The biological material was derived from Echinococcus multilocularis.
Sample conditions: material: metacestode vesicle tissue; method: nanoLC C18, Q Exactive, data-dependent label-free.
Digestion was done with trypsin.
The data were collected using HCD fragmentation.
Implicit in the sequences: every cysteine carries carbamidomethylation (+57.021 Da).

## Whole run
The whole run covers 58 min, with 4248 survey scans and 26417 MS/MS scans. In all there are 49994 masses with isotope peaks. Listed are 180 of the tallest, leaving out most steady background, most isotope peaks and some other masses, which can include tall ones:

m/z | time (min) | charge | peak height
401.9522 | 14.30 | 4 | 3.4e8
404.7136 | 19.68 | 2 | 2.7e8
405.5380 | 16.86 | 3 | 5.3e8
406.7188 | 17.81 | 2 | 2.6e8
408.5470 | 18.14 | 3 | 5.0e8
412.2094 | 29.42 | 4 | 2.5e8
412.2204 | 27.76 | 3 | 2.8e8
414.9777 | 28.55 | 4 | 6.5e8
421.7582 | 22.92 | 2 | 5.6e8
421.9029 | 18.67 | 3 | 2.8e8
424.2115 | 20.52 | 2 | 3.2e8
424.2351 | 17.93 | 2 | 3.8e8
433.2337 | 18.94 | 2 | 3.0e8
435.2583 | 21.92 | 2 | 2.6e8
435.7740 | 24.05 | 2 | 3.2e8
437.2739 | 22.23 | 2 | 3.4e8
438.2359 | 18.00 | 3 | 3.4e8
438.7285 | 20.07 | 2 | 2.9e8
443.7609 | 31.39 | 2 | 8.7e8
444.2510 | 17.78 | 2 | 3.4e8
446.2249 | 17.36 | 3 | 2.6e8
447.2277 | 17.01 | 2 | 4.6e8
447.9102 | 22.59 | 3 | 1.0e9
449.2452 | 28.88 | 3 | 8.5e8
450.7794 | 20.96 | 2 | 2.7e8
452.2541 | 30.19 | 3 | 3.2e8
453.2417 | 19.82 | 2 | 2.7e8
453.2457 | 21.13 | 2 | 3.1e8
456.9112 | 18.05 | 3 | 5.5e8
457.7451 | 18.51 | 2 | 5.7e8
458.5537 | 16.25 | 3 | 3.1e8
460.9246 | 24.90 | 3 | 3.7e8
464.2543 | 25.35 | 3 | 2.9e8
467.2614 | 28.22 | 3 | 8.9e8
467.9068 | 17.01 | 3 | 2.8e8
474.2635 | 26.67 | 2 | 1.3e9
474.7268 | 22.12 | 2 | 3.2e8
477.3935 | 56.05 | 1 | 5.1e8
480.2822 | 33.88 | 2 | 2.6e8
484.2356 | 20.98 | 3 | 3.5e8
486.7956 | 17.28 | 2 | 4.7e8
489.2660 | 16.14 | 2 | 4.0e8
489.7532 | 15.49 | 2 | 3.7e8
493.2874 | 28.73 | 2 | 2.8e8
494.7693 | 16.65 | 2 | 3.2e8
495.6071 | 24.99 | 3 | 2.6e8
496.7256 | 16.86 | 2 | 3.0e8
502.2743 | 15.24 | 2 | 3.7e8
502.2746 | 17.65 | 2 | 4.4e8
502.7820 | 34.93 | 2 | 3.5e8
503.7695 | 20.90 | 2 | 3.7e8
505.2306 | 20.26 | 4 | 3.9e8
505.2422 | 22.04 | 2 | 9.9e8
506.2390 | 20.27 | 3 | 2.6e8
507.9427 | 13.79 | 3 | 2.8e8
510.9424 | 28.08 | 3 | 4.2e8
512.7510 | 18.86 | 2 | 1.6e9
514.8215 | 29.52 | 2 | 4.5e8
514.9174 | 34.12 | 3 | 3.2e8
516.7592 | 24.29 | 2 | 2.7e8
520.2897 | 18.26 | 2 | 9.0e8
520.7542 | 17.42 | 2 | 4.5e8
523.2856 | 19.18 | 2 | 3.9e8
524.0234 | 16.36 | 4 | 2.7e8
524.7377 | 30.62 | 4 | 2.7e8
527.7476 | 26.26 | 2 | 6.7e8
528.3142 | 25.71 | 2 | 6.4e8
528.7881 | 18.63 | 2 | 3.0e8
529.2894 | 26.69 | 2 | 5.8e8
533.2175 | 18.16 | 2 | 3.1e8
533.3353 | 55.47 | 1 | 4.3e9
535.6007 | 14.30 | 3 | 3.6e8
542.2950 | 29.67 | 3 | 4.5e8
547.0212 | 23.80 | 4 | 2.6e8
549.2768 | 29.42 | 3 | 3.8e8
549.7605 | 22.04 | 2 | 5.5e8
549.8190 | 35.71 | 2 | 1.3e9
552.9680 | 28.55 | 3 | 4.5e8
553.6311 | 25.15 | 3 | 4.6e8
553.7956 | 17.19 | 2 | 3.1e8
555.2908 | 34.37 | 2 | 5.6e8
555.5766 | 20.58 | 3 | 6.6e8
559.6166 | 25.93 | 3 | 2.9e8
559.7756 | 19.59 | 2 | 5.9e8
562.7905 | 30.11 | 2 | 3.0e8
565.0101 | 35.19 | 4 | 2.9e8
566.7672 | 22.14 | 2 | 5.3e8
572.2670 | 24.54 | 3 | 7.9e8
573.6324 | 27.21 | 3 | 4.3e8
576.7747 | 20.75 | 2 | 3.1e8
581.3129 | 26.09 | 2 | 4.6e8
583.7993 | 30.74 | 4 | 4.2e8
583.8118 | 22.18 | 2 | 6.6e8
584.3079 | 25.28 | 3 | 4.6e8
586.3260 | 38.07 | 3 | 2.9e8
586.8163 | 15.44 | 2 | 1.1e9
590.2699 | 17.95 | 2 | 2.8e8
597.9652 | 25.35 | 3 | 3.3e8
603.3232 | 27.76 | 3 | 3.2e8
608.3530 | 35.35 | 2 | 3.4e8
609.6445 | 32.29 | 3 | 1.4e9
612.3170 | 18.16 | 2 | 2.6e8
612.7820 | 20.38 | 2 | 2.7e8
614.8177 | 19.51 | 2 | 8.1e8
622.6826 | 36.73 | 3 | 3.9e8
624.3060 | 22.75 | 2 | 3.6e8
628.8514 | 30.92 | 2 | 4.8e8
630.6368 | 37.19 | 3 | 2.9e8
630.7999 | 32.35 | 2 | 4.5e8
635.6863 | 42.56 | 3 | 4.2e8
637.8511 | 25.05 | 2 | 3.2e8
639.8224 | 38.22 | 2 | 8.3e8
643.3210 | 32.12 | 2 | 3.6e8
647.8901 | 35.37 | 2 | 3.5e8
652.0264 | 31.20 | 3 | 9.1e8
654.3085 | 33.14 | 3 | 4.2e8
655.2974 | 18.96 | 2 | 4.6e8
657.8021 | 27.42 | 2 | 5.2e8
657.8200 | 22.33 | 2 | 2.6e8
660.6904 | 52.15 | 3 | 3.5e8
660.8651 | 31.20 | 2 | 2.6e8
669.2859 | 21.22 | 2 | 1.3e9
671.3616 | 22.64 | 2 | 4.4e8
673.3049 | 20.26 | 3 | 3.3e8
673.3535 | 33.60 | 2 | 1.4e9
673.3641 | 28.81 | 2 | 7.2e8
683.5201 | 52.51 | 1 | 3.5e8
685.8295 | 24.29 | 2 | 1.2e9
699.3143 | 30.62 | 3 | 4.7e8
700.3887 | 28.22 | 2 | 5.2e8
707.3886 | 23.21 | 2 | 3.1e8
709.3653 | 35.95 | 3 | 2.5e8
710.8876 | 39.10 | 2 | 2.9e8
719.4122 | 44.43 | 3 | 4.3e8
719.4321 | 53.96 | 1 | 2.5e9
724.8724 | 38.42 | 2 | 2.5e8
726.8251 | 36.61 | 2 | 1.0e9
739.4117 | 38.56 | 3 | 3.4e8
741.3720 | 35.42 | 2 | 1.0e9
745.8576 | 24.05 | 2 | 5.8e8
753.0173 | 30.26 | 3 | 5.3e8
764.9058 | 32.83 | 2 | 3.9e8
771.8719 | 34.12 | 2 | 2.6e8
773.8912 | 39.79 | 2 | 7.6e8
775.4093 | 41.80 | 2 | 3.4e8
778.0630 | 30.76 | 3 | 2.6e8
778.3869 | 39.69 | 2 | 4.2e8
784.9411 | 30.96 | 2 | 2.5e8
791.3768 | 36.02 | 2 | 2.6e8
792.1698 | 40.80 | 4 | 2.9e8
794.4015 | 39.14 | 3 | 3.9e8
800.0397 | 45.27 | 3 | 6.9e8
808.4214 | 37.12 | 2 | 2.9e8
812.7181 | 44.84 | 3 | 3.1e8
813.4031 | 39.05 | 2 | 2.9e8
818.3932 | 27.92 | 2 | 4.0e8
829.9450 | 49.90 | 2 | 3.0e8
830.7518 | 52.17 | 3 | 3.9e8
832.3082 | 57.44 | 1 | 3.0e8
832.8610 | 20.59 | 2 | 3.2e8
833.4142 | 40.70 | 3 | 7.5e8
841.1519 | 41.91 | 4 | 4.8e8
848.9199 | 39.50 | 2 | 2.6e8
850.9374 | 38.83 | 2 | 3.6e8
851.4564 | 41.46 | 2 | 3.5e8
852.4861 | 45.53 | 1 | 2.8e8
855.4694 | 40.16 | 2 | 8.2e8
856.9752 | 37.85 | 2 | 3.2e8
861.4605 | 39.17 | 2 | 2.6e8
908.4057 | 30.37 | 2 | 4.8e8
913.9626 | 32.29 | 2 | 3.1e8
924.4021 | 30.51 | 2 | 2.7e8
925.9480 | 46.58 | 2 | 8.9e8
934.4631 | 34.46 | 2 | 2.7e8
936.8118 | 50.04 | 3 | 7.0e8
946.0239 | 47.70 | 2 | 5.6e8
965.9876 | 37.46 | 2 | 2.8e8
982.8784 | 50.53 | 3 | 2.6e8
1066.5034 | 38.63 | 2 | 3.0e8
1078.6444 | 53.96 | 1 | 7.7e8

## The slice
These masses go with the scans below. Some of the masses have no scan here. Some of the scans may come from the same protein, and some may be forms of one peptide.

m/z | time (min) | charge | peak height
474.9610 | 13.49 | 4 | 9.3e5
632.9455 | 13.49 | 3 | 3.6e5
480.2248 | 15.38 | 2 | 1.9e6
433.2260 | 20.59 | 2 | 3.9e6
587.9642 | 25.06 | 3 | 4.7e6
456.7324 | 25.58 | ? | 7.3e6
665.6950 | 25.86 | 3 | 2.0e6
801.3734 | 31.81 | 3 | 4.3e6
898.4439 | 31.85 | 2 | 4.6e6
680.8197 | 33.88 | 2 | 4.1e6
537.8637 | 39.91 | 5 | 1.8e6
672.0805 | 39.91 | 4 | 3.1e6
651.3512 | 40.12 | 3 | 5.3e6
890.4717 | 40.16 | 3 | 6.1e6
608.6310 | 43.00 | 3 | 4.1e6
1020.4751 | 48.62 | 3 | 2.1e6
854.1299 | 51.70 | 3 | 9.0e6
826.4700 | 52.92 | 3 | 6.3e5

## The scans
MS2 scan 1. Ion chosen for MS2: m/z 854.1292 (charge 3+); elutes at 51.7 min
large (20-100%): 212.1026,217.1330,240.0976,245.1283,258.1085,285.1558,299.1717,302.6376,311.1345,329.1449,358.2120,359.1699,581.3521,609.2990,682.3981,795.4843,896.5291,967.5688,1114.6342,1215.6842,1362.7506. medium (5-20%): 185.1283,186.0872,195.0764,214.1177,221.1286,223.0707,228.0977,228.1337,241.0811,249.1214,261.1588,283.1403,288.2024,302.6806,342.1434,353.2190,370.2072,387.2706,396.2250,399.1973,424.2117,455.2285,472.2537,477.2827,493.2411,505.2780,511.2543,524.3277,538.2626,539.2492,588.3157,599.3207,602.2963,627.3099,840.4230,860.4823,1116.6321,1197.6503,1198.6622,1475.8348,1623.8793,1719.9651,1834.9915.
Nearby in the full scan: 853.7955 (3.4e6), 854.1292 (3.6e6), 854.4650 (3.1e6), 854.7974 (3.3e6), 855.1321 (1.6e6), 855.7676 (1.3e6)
Fragment ions: 185.1283 (internal-AL), 186.0872 (internal-NA), 212.1026 (internal-NP), 214.1177 (internal-VN), 217.1330 (internal-PF-28), 221.1286 (internal-FT-28), 228.1337 (internal-LN), 240.0976 (b(2)-18), 241.0811 (b(2)-17), 245.1283 (internal-PF), 249.1214 (internal-FT), 258.1085 (b(2)), 261.1588 (internal-FL), 285.1558 (internal-NAV), 288.2024 (y(2)), 299.1717 (internal-ALN), 311.1345 (b(3)-18), 329.1449 (b(3)), 358.2120 (internal-PFL), 359.1699 (internal-NPF), 370.2072 (internal-ALNA), 387.2706 (y(3)), 399.1973 (internal-NAVN), 472.2537 (internal-NPFL), 505.2780 (internal-PFLF), 524.3277 (y(4)), 538.2626 (b(5)-18), 539.2492 (b(5)-17), 581.3521 (y(5)), 609.2990 (b(6)-18), 627.3099 (b(6)), 682.3981 (y(6)), 795.4843 (y(7)), 840.4230 (b(8)), 860.4823 (y(15)^2), 896.5291 (y(8)), 967.5688 (y(9)), 1114.6342 (y(10)), 1198.6622 (y(11)-17), 1215.6842 (y(11)), 1362.7506 (y(12)), 1475.8348 (y(13)), 1719.9651 (y(15))
Suggested sequence: EQALNAVNPFLFTFATLTGHVIR picked at isotope +1 (98%)
From: Leucyl aminopeptidase (EmuJ_001031700, A0A068YKA7)

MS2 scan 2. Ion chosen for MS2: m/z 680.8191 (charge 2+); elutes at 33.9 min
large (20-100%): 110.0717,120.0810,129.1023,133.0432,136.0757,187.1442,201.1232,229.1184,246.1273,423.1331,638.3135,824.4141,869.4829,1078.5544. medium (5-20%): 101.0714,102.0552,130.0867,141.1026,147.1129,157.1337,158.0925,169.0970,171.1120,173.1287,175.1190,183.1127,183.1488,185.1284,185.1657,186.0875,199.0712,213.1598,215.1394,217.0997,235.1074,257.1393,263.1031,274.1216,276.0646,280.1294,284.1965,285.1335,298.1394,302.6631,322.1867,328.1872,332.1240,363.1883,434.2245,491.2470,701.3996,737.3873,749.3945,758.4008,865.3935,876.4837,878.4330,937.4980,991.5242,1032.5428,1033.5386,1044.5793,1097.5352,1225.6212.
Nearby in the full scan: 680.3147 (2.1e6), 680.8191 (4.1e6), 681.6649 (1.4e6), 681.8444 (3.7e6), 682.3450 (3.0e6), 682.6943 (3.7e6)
Fragment ions: 102.0552 (immonium E), 120.0810 (immonium F), 129.1023 (y(1)-18), 130.0867 (y(1)-17), 133.0432 (immonium C(cam)), 147.1129 (y(1)), 235.1074 (a(2)), 263.1031 (b(2)), 363.1883 (y(3)), 423.1331 (b(3)), 434.2245 (y(4)), 491.2470 (y(5)), 638.3135 (y(6)), 737.3873 (y(7)), 824.4141 (y(8)), 937.4980 (y(9)), 1097.5352 (y(10))
Suggested sequence: FDCLSVFGASEK picked at isotope +1 (99%)
From: Leucyl aminopeptidase (EmuJ_001031700, A0A068YKA7)

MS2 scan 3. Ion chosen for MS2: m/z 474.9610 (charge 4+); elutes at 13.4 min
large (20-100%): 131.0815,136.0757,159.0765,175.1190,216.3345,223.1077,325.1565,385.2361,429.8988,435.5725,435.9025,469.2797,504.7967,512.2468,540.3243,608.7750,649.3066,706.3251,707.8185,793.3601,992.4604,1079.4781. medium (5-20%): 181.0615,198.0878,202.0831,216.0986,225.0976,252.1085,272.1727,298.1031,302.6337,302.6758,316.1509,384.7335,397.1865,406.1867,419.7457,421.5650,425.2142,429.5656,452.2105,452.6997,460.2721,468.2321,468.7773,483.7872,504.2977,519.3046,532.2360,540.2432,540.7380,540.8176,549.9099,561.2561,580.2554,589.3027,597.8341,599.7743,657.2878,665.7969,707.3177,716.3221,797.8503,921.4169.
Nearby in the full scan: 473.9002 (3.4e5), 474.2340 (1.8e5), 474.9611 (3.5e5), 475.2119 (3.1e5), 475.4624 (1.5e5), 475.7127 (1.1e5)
Fragment ions: 131.0815 (a(2)), 136.0757 (immonium Y), 159.0765 (b(2)), 175.1190 (y(1)), 198.0878 (b(3)-18), 202.0831 (internal-GGS), 216.0986 (b(3)), 225.0976 (internal-HS), 252.1085 (internal-NH), 316.1509 (y(5)-18^2), 325.1565 (y(5)^2), 397.1865 (y(7)^2), 406.1867 (y(11)^3), 425.2142 (y(3)), 452.2105 (y(8)-18^2), 452.6997 (y(8)-17^2), 512.2468 (y(4)), 532.2360 (y(14)^3), 540.2432 (y(10)^2), 580.2554 (y(16)^3), 599.7743 (y(11)-18^2), 608.7750 (y(11)^2), 649.3066 (y(5)), 657.2878 (y(12)-17^2), 665.7969 (y(12)^2), 706.3251 (y(6)), 707.3177 (y(13)-18^2), 707.8185 (y(13)-18^2 13C), 716.3221 (y(13)^2), 793.3601 (y(7)), 797.8503 (y(14)^2), 921.4169 (y(8)), 992.4604 (y(9)), 1079.4781 (y(10))
Suggested sequence: TGGSYTNHSAQSGHSSYR (99%)
From: RNA helicase (EmuJ_000900600, A0A068YDI3)

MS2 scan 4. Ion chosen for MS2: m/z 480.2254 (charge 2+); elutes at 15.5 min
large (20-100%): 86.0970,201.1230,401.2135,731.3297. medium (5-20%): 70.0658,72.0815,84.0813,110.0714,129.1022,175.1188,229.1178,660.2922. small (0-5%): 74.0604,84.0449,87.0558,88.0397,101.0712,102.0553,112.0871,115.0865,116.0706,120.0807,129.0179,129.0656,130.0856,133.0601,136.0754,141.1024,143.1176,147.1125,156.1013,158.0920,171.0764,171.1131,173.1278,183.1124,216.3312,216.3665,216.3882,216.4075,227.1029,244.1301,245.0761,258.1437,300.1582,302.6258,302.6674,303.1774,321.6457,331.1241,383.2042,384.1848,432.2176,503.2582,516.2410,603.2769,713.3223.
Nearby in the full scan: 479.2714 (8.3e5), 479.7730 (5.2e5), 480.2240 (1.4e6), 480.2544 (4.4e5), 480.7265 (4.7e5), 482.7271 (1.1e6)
Fragment ions: 70.0658 (immonium P), 84.0449 (immonium E-18), 86.0970 (immonium L/I), 88.0397 (a(1)), 101.0712 (internal-AG-28), 102.0553 (immonium E), 112.0871 (immonium R-17), 129.0656 (internal-AG), 158.0920 (y(1)-17), 175.1188 (y(1)), 201.1230 (a(2)), 227.1029 (internal-PE), 229.1178 (b(2)), 300.1582 (b(3)), 321.6457 (y(6)-18^2), 331.1241 (internal-AGSD), 383.2042 (y(3)-18), 384.1848 (y(3)-17), 401.2135 (y(3)), 516.2410 (y(4)), 603.2769 (y(5)), 660.2922 (y(6)), 713.3223 (y(7)-18), 731.3297 (y(7))
Suggested sequence: DIAGSDPER (99%)
From: Leucyl aminopeptidase (EmuJ_001031700, A0A068YKA7)

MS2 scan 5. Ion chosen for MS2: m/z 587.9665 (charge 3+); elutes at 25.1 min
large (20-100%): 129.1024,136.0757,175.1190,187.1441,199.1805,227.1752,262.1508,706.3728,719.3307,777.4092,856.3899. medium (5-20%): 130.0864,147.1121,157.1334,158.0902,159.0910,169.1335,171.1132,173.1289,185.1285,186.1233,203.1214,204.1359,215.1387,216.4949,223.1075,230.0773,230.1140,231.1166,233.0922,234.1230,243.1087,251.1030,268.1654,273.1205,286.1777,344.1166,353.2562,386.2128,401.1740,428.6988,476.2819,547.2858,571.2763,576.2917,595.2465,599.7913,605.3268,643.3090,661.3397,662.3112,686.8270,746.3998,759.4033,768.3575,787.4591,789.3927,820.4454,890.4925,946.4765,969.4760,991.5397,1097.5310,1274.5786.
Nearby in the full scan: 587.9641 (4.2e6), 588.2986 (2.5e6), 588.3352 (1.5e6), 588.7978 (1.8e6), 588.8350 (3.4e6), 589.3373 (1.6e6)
Fragment ions: 136.0757 (immonium Y), 158.0902 (y(1)-17), 171.1132 (internal-VA), 175.1190 (y(1)), 199.1805 (a(2)), 223.1075 (internal-YS-28), 227.1752 (b(2)), 230.1140 (internal-TGA), 233.0922 (internal-YS-18), 251.1030 (internal-YS), 262.1508 (y(2)), 428.6988 (y(8)^2), 547.2858 (y(5)), 599.7913 (y(12)^2), 643.3090 (y(13)^2), 662.3112 (y(6)), 686.8270 (y(14)^2), 719.3307 (y(7)), 768.3575 (y(15)^2), 856.3899 (y(8)), 969.4760 (y(9)), 1097.5310 (y(11))
Suggested sequence: LIYSSTGALHGDVADSR (99%)
From: Leucyl aminopeptidase (EmuJ_001031700, A0A068YKA7)
Probably mixed in: LATIATESTLR/2 at m/z 588.34, with 185.1285 (b(2)), 286.1777 (b(3)), 476.2819 (y(4)), 605.3268 (y(5)), 706.3728 (y(6)), 777.4092 (y(7)), 890.4925 (y(8)), 991.5397 (y(9))

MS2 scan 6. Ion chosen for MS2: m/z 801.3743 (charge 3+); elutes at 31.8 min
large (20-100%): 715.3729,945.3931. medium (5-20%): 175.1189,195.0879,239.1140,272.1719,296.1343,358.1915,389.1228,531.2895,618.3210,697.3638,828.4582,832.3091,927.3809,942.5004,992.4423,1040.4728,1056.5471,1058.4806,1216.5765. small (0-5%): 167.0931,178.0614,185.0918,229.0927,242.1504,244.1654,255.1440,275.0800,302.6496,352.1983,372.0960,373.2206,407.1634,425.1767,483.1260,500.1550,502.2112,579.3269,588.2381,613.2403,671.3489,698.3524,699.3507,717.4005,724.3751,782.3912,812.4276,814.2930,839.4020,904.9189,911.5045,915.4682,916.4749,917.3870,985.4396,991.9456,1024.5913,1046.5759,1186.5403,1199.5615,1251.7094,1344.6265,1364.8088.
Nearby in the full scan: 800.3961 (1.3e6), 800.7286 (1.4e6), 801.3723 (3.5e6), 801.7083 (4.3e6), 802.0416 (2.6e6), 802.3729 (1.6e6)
Fragment ions: 167.0931 (a(2)), 175.1189 (y(1)), 185.0918 (internal-PS), 195.0879 (b(2)), 229.0927 (internal-NN), 239.1140 (internal-HT), 242.1504 (internal-LQ), 255.1440 (y(2)-17), 272.1719 (y(2)), 275.0800 (internal-CN), 296.1343 (b(3)), 358.1915 (y(7)^2), 373.2206 (y(3)), 389.1228 (internal-CNN), 407.1634 (b(4)-18), 425.1767 (b(4)), 502.2112 (internal-CNNL), 531.2895 (y(5)), 588.2381 (b(5)), 618.3210 (y(6)), 697.3638 (y(7)-18), 698.3524 (y(7)-17), 715.3729 (y(7)), 814.2930 (b(7)-18), 828.4582 (y(8)), 832.3091 (b(7)), 927.3809 (b(8)-18), 942.5004 (y(9)), 945.3931 (b(8)), 1040.4728 (b(9)-18), 1056.5471 (y(10)), 1058.4806 (b(9)), 1186.5403 (b(10)), 1216.5765 (y(11)), 1344.6265 (y(12))
Suggested sequence: GHTEYEDLLQCNNLPSSATPR (99%)
From: Leucyl aminopeptidase (EmuJ_001031700, A0A068YKA7)

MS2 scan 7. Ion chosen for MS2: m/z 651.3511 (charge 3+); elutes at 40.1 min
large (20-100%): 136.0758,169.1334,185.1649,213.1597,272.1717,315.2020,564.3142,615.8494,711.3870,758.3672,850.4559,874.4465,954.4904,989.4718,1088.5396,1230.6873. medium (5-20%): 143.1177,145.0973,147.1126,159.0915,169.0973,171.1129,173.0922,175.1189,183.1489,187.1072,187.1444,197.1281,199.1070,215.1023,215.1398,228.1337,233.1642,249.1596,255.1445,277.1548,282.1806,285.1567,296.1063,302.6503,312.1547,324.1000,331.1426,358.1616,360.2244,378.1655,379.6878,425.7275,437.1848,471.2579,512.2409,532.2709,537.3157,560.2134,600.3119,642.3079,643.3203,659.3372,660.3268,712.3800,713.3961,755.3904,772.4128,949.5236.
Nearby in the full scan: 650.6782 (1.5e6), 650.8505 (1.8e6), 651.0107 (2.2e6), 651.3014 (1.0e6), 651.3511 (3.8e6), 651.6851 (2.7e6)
Fragment ions: 136.0758 (immonium Y), 145.0973 (a(2)), 173.0922 (b(2)), 175.1189 (y(1)), 255.1445 (y(2)-17), 272.1717 (y(2)), 282.1806 (internal-IPA), 425.7275 (y(7)^2), 437.1848 (internal-CYL), 600.3119 (y(5)), 615.8494 (y(11)^2), 713.3961 (y(6)), 850.4559 (y(7)), 949.5236 (y(8)), 1230.6873 (y(11))
Suggested sequence: TACYLIPALVHIEAQPR (99%)
From: RNA helicase (EmuJ_000900600, A0A068YDI3)
Probably mixed in: VLVDYFGFNVK/2 at m/z 650.85, with 147.1126 (y(1)), 213.1597 (b(2)), 360.2244 (y(3)), 564.3142 (y(5)), 711.3870 (y(6)), 874.4465 (y(7)), 989.4718 (y(8)), 1088.5396 (y(9))

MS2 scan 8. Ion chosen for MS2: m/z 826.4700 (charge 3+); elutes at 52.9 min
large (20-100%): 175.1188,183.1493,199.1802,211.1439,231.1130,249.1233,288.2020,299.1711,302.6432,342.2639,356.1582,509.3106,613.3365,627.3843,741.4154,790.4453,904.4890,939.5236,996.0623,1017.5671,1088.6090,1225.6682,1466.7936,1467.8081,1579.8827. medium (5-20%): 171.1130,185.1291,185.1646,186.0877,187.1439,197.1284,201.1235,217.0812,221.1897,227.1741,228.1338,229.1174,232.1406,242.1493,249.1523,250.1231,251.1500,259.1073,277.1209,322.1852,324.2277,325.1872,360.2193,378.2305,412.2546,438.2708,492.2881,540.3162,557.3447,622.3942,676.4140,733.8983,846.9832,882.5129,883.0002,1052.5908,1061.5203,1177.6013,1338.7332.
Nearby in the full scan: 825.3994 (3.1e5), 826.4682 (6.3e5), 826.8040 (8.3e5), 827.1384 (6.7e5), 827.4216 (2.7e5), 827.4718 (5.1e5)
Fragment ions: 171.1130 (internal-IG), 175.1188 (y(1)), 183.1493 (internal-PL-28), 185.1291 (internal-AI), 186.0877 (internal-NA), 199.1802 (internal-LL-28), 211.1439 (internal-PL), 227.1741 (internal-LL), 228.1338 (internal-LN), 242.1493 (internal-IGA), 249.1233 (a(2)), 251.1500 (internal-LH), 259.1073 (b(2)-18), 277.1209 (b(2)), 288.2020 (y(2)), 299.1711 (internal-LNA), 322.1852 (internal-ALH), 324.2277 (internal-PLL), 325.1872 (internal-NPL), 356.1582 (b(3)-18), 412.2546 (internal-LLNA), 438.2708 (internal-PLLN), 613.3365 (y(10)^2), 627.3843 (y(5)), 733.8983 (y(13)^2), 741.4154 (y(6)), 790.4453 (y(14)^2), 846.9832 (y(15)^2), 882.5129 (y(16)^2), 904.4890 (y(7)), 939.5236 (y(17)^2), 996.0623 (y(18)^2), 1017.5671 (y(8)), 1052.5908 (y(19)^2), 1088.6090 (y(9)), 1225.6682 (y(10)), 1338.7332 (y(11)), 1466.7936 (y(13)), 1467.8081 (y(13) 13C), 1579.8827 (y(14))
Suggested sequence: EFPLLNAIIGALHALYNPLELR (99%)
From: Leucyl aminopeptidase (EmuJ_001031700, A0A068YKA7)

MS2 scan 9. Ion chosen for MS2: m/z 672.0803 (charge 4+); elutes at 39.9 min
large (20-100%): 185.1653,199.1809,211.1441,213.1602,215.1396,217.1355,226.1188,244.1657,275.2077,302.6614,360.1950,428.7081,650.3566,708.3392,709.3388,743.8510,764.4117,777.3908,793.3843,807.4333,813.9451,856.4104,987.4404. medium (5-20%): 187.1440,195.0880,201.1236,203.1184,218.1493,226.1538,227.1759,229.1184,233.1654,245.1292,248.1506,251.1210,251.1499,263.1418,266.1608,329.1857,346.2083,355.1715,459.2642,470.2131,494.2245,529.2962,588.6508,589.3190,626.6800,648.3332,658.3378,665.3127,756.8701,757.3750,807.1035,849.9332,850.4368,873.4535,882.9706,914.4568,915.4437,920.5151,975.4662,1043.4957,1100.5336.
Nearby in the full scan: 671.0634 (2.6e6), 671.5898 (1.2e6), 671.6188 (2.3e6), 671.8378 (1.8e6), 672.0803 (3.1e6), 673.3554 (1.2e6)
Fragment ions: 195.0880 (b(2)), 275.2077 (y(2)), 355.1715 (b(7)^2), 428.7081 (b(8)^2), 470.2131 (b(4)), 494.2245 (b(9)^2), 708.3392 (y(13)^2), 709.3388 (b(7)), 743.8510 (y(14)^2), 777.3908 (y(7)), 793.3843 (y(15)^2), 849.9332 (y(16)^2), 850.4368 (y(16)^2 13C), 856.4104 (b(8)), 914.4568 (y(8)), 915.4437 (y(17)^2), 987.4404 (b(9)), 1043.4957 (y(9)), 1100.5336 (b(10))
Suggested sequence: GHQFPAAFMIVASGLDEHGLGCDKK (99%)
From: Leucyl aminopeptidase (EmuJ_001031700, A0A068YKA7)

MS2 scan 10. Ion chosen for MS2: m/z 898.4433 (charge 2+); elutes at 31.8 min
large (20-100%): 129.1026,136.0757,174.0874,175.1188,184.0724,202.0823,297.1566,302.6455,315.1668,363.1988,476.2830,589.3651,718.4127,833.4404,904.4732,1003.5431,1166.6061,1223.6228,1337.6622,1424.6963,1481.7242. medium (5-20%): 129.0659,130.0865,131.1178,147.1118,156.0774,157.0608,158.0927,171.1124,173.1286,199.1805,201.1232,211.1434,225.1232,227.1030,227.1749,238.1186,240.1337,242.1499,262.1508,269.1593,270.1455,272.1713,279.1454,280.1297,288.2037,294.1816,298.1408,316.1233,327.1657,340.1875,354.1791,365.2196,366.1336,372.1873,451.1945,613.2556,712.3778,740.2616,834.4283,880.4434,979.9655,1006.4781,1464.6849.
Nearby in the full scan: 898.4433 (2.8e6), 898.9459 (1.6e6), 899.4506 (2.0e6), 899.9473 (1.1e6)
Fragment ions: 136.0757 (immonium Y), 158.0927 (y(1)-17), 171.1124 (internal-IG), 173.1286 (internal-SI-28), 174.0874 (a(2)), 175.1188 (y(1)), 184.0724 (b(2)-18), 199.1805 (internal-II-28), 201.1232 (internal-SI), 202.0823 (b(2)), 227.1749 (internal-II), 262.1508 (y(2)), 297.1566 (b(3)-18), 298.1408 (b(3)-17), 315.1668 (b(3)), 316.1233 (internal-GSNG), 354.1791 (b(4)-18), 363.1988 (y(3)), 372.1873 (b(4)), 476.2830 (y(4)), 589.3651 (y(5)), 613.2556 (b(7)-17), 718.4127 (y(6)), 833.4404 (y(7)), 904.4732 (y(8)), 1003.5431 (y(9)), 1166.6061 (y(10)), 1223.6228 (y(11)), 1337.6622 (y(12)), 1424.6963 (y(13)), 1464.6849 (y(14)-17), 1481.7242 (y(14))
Suggested sequence: NSIGSNGYVADEIITSR (99%)
From: Leucyl aminopeptidase (EmuJ_001031700, A0A068YKA7)

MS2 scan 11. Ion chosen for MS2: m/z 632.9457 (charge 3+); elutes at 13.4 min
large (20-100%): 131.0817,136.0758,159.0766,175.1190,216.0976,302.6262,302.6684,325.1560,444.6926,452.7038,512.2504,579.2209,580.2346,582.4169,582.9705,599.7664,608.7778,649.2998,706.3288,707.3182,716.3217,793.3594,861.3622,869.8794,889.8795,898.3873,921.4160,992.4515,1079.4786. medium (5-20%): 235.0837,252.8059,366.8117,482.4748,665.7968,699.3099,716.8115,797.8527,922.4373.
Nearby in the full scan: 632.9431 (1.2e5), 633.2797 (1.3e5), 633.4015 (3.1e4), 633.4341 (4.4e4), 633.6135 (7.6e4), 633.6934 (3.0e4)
Same neutral mass as scan 3, in a different charge state and at about the same time. Shared peaks include that scan's y(7), y(8), y(9), y(10), y(11)^2, y(12)^2, y(13)^2 and y(14)^2.
Fragment ions: 131.0817 (a(2)), 136.0758 (immonium Y), 159.0766 (b(2)), 175.1190 (y(1)), 216.0976 (b(3)), 325.1560 (y(5)^2), 452.7038 (y(8)-17^2), 512.2504 (y(4)), 599.7664 (y(11)-18^2), 608.7778 (y(11)^2), 649.2998 (y(5)), 665.7968 (y(12)^2), 706.3288 (y(6)), 707.3182 (y(13)-18^2), 716.3217 (y(13)^2), 793.3594 (y(7)), 797.8527 (y(14)^2), 861.3622 (y(16)-17^2), 869.8794 (y(16)^2), 889.8795 (y(17)-17^2), 898.3873 (y(17)^2), 921.4160 (y(8)), 992.4515 (y(9)), 1079.4786 (y(10))
Suggested sequence: TGGSYTNHSAQSGHSSYR (99%)
From: RNA helicase (EmuJ_000900600, A0A068YDI3)

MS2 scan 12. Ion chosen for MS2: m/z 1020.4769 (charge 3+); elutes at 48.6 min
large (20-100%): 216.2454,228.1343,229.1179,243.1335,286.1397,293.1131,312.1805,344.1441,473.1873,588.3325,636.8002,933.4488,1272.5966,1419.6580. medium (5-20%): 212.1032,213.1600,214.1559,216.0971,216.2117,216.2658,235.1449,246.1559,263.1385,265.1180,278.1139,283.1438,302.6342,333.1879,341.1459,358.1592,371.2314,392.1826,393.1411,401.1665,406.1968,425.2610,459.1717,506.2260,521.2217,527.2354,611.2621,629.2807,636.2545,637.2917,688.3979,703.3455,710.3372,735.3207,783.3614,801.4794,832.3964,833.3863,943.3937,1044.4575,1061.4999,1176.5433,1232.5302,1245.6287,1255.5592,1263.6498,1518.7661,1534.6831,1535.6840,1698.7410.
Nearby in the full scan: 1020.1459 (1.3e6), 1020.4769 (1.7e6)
Fragment ions: 212.1032 (internal-PN), 213.1600 (internal-VI), 228.1343 (internal-IN), 229.1179 (internal-LD), 235.1449 (internal-YV-28), 243.1335 (internal-IE), 263.1385 (internal-YV), 265.1180 (internal-EY-28), 278.1139 (internal-NY), 286.1397 (b(3)), 293.1131 (internal-EY), 312.1805 (y(2)), 344.1441 (internal-DID), 358.1592 (internal-DIE), 392.1826 (internal-EYV), 393.1411 (internal-NYD), 406.1968 (internal-IEY), 425.2610 (y(3)), 459.1717 (internal-DIDD), 473.1873 (internal-DDIE), 506.2260 (internal-INYD), 521.2217 (internal-DIEY), 588.3325 (y(4)), 611.2621 (b(6)-18), 629.2807 (b(6)), 636.8002 (y(10)^2), 703.3455 (y(5)), 710.3372 (y(11)^2), 832.3964 (y(6)), 933.4488 (y(7)), 1044.4575 (y(8)-17), 1061.4999 (y(8)), 1255.5592 (y(10)-17), 1272.5966 (y(10)), 1419.6580 (y(11)), 1534.6831 (y(12)), 1535.6840 (y(12) 13C)
Suggested sequence: GLDIDDIEYVINYDFPNQTEDYIHR picked at isotope +2 (98%)
From: RNA helicase (EmuJ_000900600, A0A068YDI3)

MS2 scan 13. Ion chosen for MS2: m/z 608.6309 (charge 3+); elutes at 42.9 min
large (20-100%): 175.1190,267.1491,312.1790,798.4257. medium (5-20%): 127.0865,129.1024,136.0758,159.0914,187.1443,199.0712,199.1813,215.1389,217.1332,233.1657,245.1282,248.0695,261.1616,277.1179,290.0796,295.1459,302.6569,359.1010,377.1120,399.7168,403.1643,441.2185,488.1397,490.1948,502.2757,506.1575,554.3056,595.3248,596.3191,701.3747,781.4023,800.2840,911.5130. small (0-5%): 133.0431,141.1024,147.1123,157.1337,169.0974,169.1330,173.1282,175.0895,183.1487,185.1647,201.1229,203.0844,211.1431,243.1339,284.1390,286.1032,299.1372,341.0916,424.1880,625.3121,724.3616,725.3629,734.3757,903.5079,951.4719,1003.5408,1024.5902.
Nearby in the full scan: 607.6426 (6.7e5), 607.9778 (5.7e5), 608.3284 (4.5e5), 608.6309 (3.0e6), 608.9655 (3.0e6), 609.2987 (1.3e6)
Fragment ions: 133.0431 (immonium C(cam)), 175.1190 (y(1)), 183.1487 (internal-IP-28), 211.1431 (internal-IP), 215.1389 (internal-EI-28), 217.1332 (internal-PF-28), 233.1657 (internal-FL-28), 243.1339 (internal-EI), 245.1282 (internal-PF), 248.0695 (internal-SC), 261.1616 (internal-FL), 267.1491 (a(2)), 277.1179 (internal-FE), 290.0796 (internal-CE), 295.1459 (b(2)), 312.1790 (y(2)), 359.1010 (internal-ESC-18), 377.1120 (internal-ESC), 399.7168 (y(6)^2), 403.1643 (internal-CEI), 424.1880 (b(3)), 441.2185 (y(3)), 490.1948 (internal-SCEI), 506.1575 (internal-ESCE), 554.3056 (y(4)), 701.3747 (y(5)), 781.4023 (y(6)-17), 798.4257 (y(6)), 800.2840 (b(6)), 911.5130 (y(7)), 1024.5902 (y(8))
Suggested sequence: FFESCEIIPFLEHR (99%)
From: Leucyl aminopeptidase (EmuJ_001031700, A0A068YKA7)

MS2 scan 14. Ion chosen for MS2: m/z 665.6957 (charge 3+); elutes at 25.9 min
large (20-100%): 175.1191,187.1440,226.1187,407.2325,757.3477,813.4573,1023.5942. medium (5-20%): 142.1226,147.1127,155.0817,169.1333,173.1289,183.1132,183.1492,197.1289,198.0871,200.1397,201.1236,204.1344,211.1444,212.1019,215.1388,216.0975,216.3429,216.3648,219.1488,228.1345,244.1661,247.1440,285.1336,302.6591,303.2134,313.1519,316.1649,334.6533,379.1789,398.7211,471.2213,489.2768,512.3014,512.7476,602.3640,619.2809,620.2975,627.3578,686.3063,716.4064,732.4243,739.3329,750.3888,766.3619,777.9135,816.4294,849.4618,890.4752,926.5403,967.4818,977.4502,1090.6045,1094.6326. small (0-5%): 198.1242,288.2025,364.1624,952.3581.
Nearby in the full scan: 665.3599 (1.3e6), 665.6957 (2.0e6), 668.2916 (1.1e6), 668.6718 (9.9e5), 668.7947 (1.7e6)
Fragment ions: 175.1191 (y(1)), 183.1492 (internal-PI-28), 187.1440 (a(2)), 197.1289 (b(2)-18), 198.0871 (internal-QS-18), 198.1242 (internal-PQ-28), 200.1397 (internal-NL-28), 211.1444 (internal-PI), 212.1019 (internal-PN), 215.1388 (b(2)), 216.0975 (internal-QS), 226.1187 (internal-PQ), 228.1345 (internal-NL), 303.2134 (y(2)), 313.1519 (internal-PQS), 398.7211 (y(7)-17^2), 407.2325 (y(7)^2), 471.2213 (internal-PQSSA), 489.2768 (y(4)), 512.3014 (y(9)^2), 602.3640 (y(5)), 716.4064 (y(6)), 777.9135 (y(15)^2), 813.4573 (y(7)), 890.4752 (y(17)^2), 926.5403 (y(8)), 1023.5942 (y(9)), 1094.6326 (y(10))
Suggested sequence: ITPQSSASQAPIPNLGEKR picked at isotope +1 (99%)
From: RNA helicase (EmuJ_000900600, A0A068YDI3)

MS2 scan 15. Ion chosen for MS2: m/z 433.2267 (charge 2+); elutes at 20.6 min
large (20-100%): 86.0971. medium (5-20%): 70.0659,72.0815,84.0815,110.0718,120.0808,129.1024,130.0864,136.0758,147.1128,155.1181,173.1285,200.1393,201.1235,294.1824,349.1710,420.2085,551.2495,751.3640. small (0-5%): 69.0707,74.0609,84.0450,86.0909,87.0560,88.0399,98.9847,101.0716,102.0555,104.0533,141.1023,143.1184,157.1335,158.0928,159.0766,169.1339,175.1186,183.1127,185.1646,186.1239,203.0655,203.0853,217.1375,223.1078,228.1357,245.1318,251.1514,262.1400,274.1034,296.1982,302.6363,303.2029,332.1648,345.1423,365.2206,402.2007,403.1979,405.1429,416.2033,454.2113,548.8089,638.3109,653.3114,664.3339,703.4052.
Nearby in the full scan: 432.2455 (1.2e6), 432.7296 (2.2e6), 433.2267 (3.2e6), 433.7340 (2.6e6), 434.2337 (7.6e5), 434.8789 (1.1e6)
Fragment ions: 84.0815 (immonium K-17), 86.0971 (immonium L/I), 88.0399 (immonium D), 104.0533 (immonium M), 129.1024 (y(1)-18), 130.0864 (y(1)-17), 147.1128 (y(1)), 159.0766 (internal-AS), 173.1285 (a(2)), 183.1127 (b(2)-18), 201.1235 (b(2)), 203.0655 (internal-SD), 203.0853 (internal-MA), 217.1375 (internal-IM-28), 245.1318 (internal-IM), 262.1400 (y(2)), 274.1034 (internal-ASD), 296.1982 (b(3)-18), 332.1648 (internal-SIM), 349.1710 (y(3)), 402.2007 (y(4)-18), 403.1979 (internal-SIMA), 405.1429 (internal-MASD), 420.2085 (y(4)), 551.2495 (y(5)), 664.3339 (y(6)), 751.3640 (y(7))
Suggested sequence: ISIMASDK picked at isotope +1 (90%)
From: histone deacetylase (EmuJ_001102300, A0A087WLN3)

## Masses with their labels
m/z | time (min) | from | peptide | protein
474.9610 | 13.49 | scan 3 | TGGSYTNHSAQSGHSSYR | RNA helicase (A0A068YDI3)
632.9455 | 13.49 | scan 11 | TGGSYTNHSAQSGHSSYR | RNA helicase (A0A068YDI3)
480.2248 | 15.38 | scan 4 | DIAGSDPER | Leucyl aminopeptidase (A0A068YKA7)
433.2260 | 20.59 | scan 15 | ISIMASDK picked at isotope +1 | histone deacetylase (A0A087WLN3)
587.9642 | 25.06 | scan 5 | LIYSSTGALHGDVADSR | Leucyl aminopeptidase (A0A068YKA7)
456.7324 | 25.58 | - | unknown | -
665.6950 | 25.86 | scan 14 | ITPQSSASQAPIPNLGEKR picked at isotope +1 | RNA helicase (A0A068YDI3)
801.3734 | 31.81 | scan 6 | GHTEYEDLLQCNNLPSSATPR | Leucyl aminopeptidase (A0A068YKA7)
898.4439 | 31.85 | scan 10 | NSIGSNGYVADEIITSR | Leucyl aminopeptidase (A0A068YKA7)
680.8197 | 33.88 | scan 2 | FDCLSVFGASEK picked at isotope +1 | Leucyl aminopeptidase (A0A068YKA7)
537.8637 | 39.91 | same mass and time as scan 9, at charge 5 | GHQFPAAFMIVASGLDEHGLGCDKK | Leucyl aminopeptidase (A0A068YKA7)
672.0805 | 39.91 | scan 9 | GHQFPAAFMIVASGLDEHGLGCDKK | Leucyl aminopeptidase (A0A068YKA7)
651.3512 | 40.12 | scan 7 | TACYLIPALVHIEAQPR | RNA helicase (A0A068YDI3)
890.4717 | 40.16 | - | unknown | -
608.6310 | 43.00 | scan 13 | FFESCEIIPFLEHR | Leucyl aminopeptidase (A0A068YKA7)
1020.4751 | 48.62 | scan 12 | GLDIDDIEYVINYDFPNQTEDYIHR picked at isotope +2 | RNA helicase (A0A068YDI3)
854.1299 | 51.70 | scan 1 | EQALNAVNPFLFTFATLTGHVIR picked at isotope +1 | Leucyl aminopeptidase (A0A068YKA7)
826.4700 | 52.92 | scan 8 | EFPLLNAIIGALHALYNPLELR | Leucyl aminopeptidase (A0A068YKA7)

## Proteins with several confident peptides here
- Scans 1, 2, 4, 5, 6, 8, 9, 10 and 13: 9 peptides of Leucyl aminopeptidase (EmuJ_001031700, A0A068YKA7). These scans cover residues 48-61, 65-81, 122-143, 153-164, 181-189, 317-333, 360-382 and 431-476 of its 513 residues.
- Scans 3, 7, 11, 12 and 14: 4 peptides of RNA helicase (EmuJ_000900600, A0A068YDI3). These scans cover residues 125-141, 381-405, 479-496 and 525-543 of its 741 residues.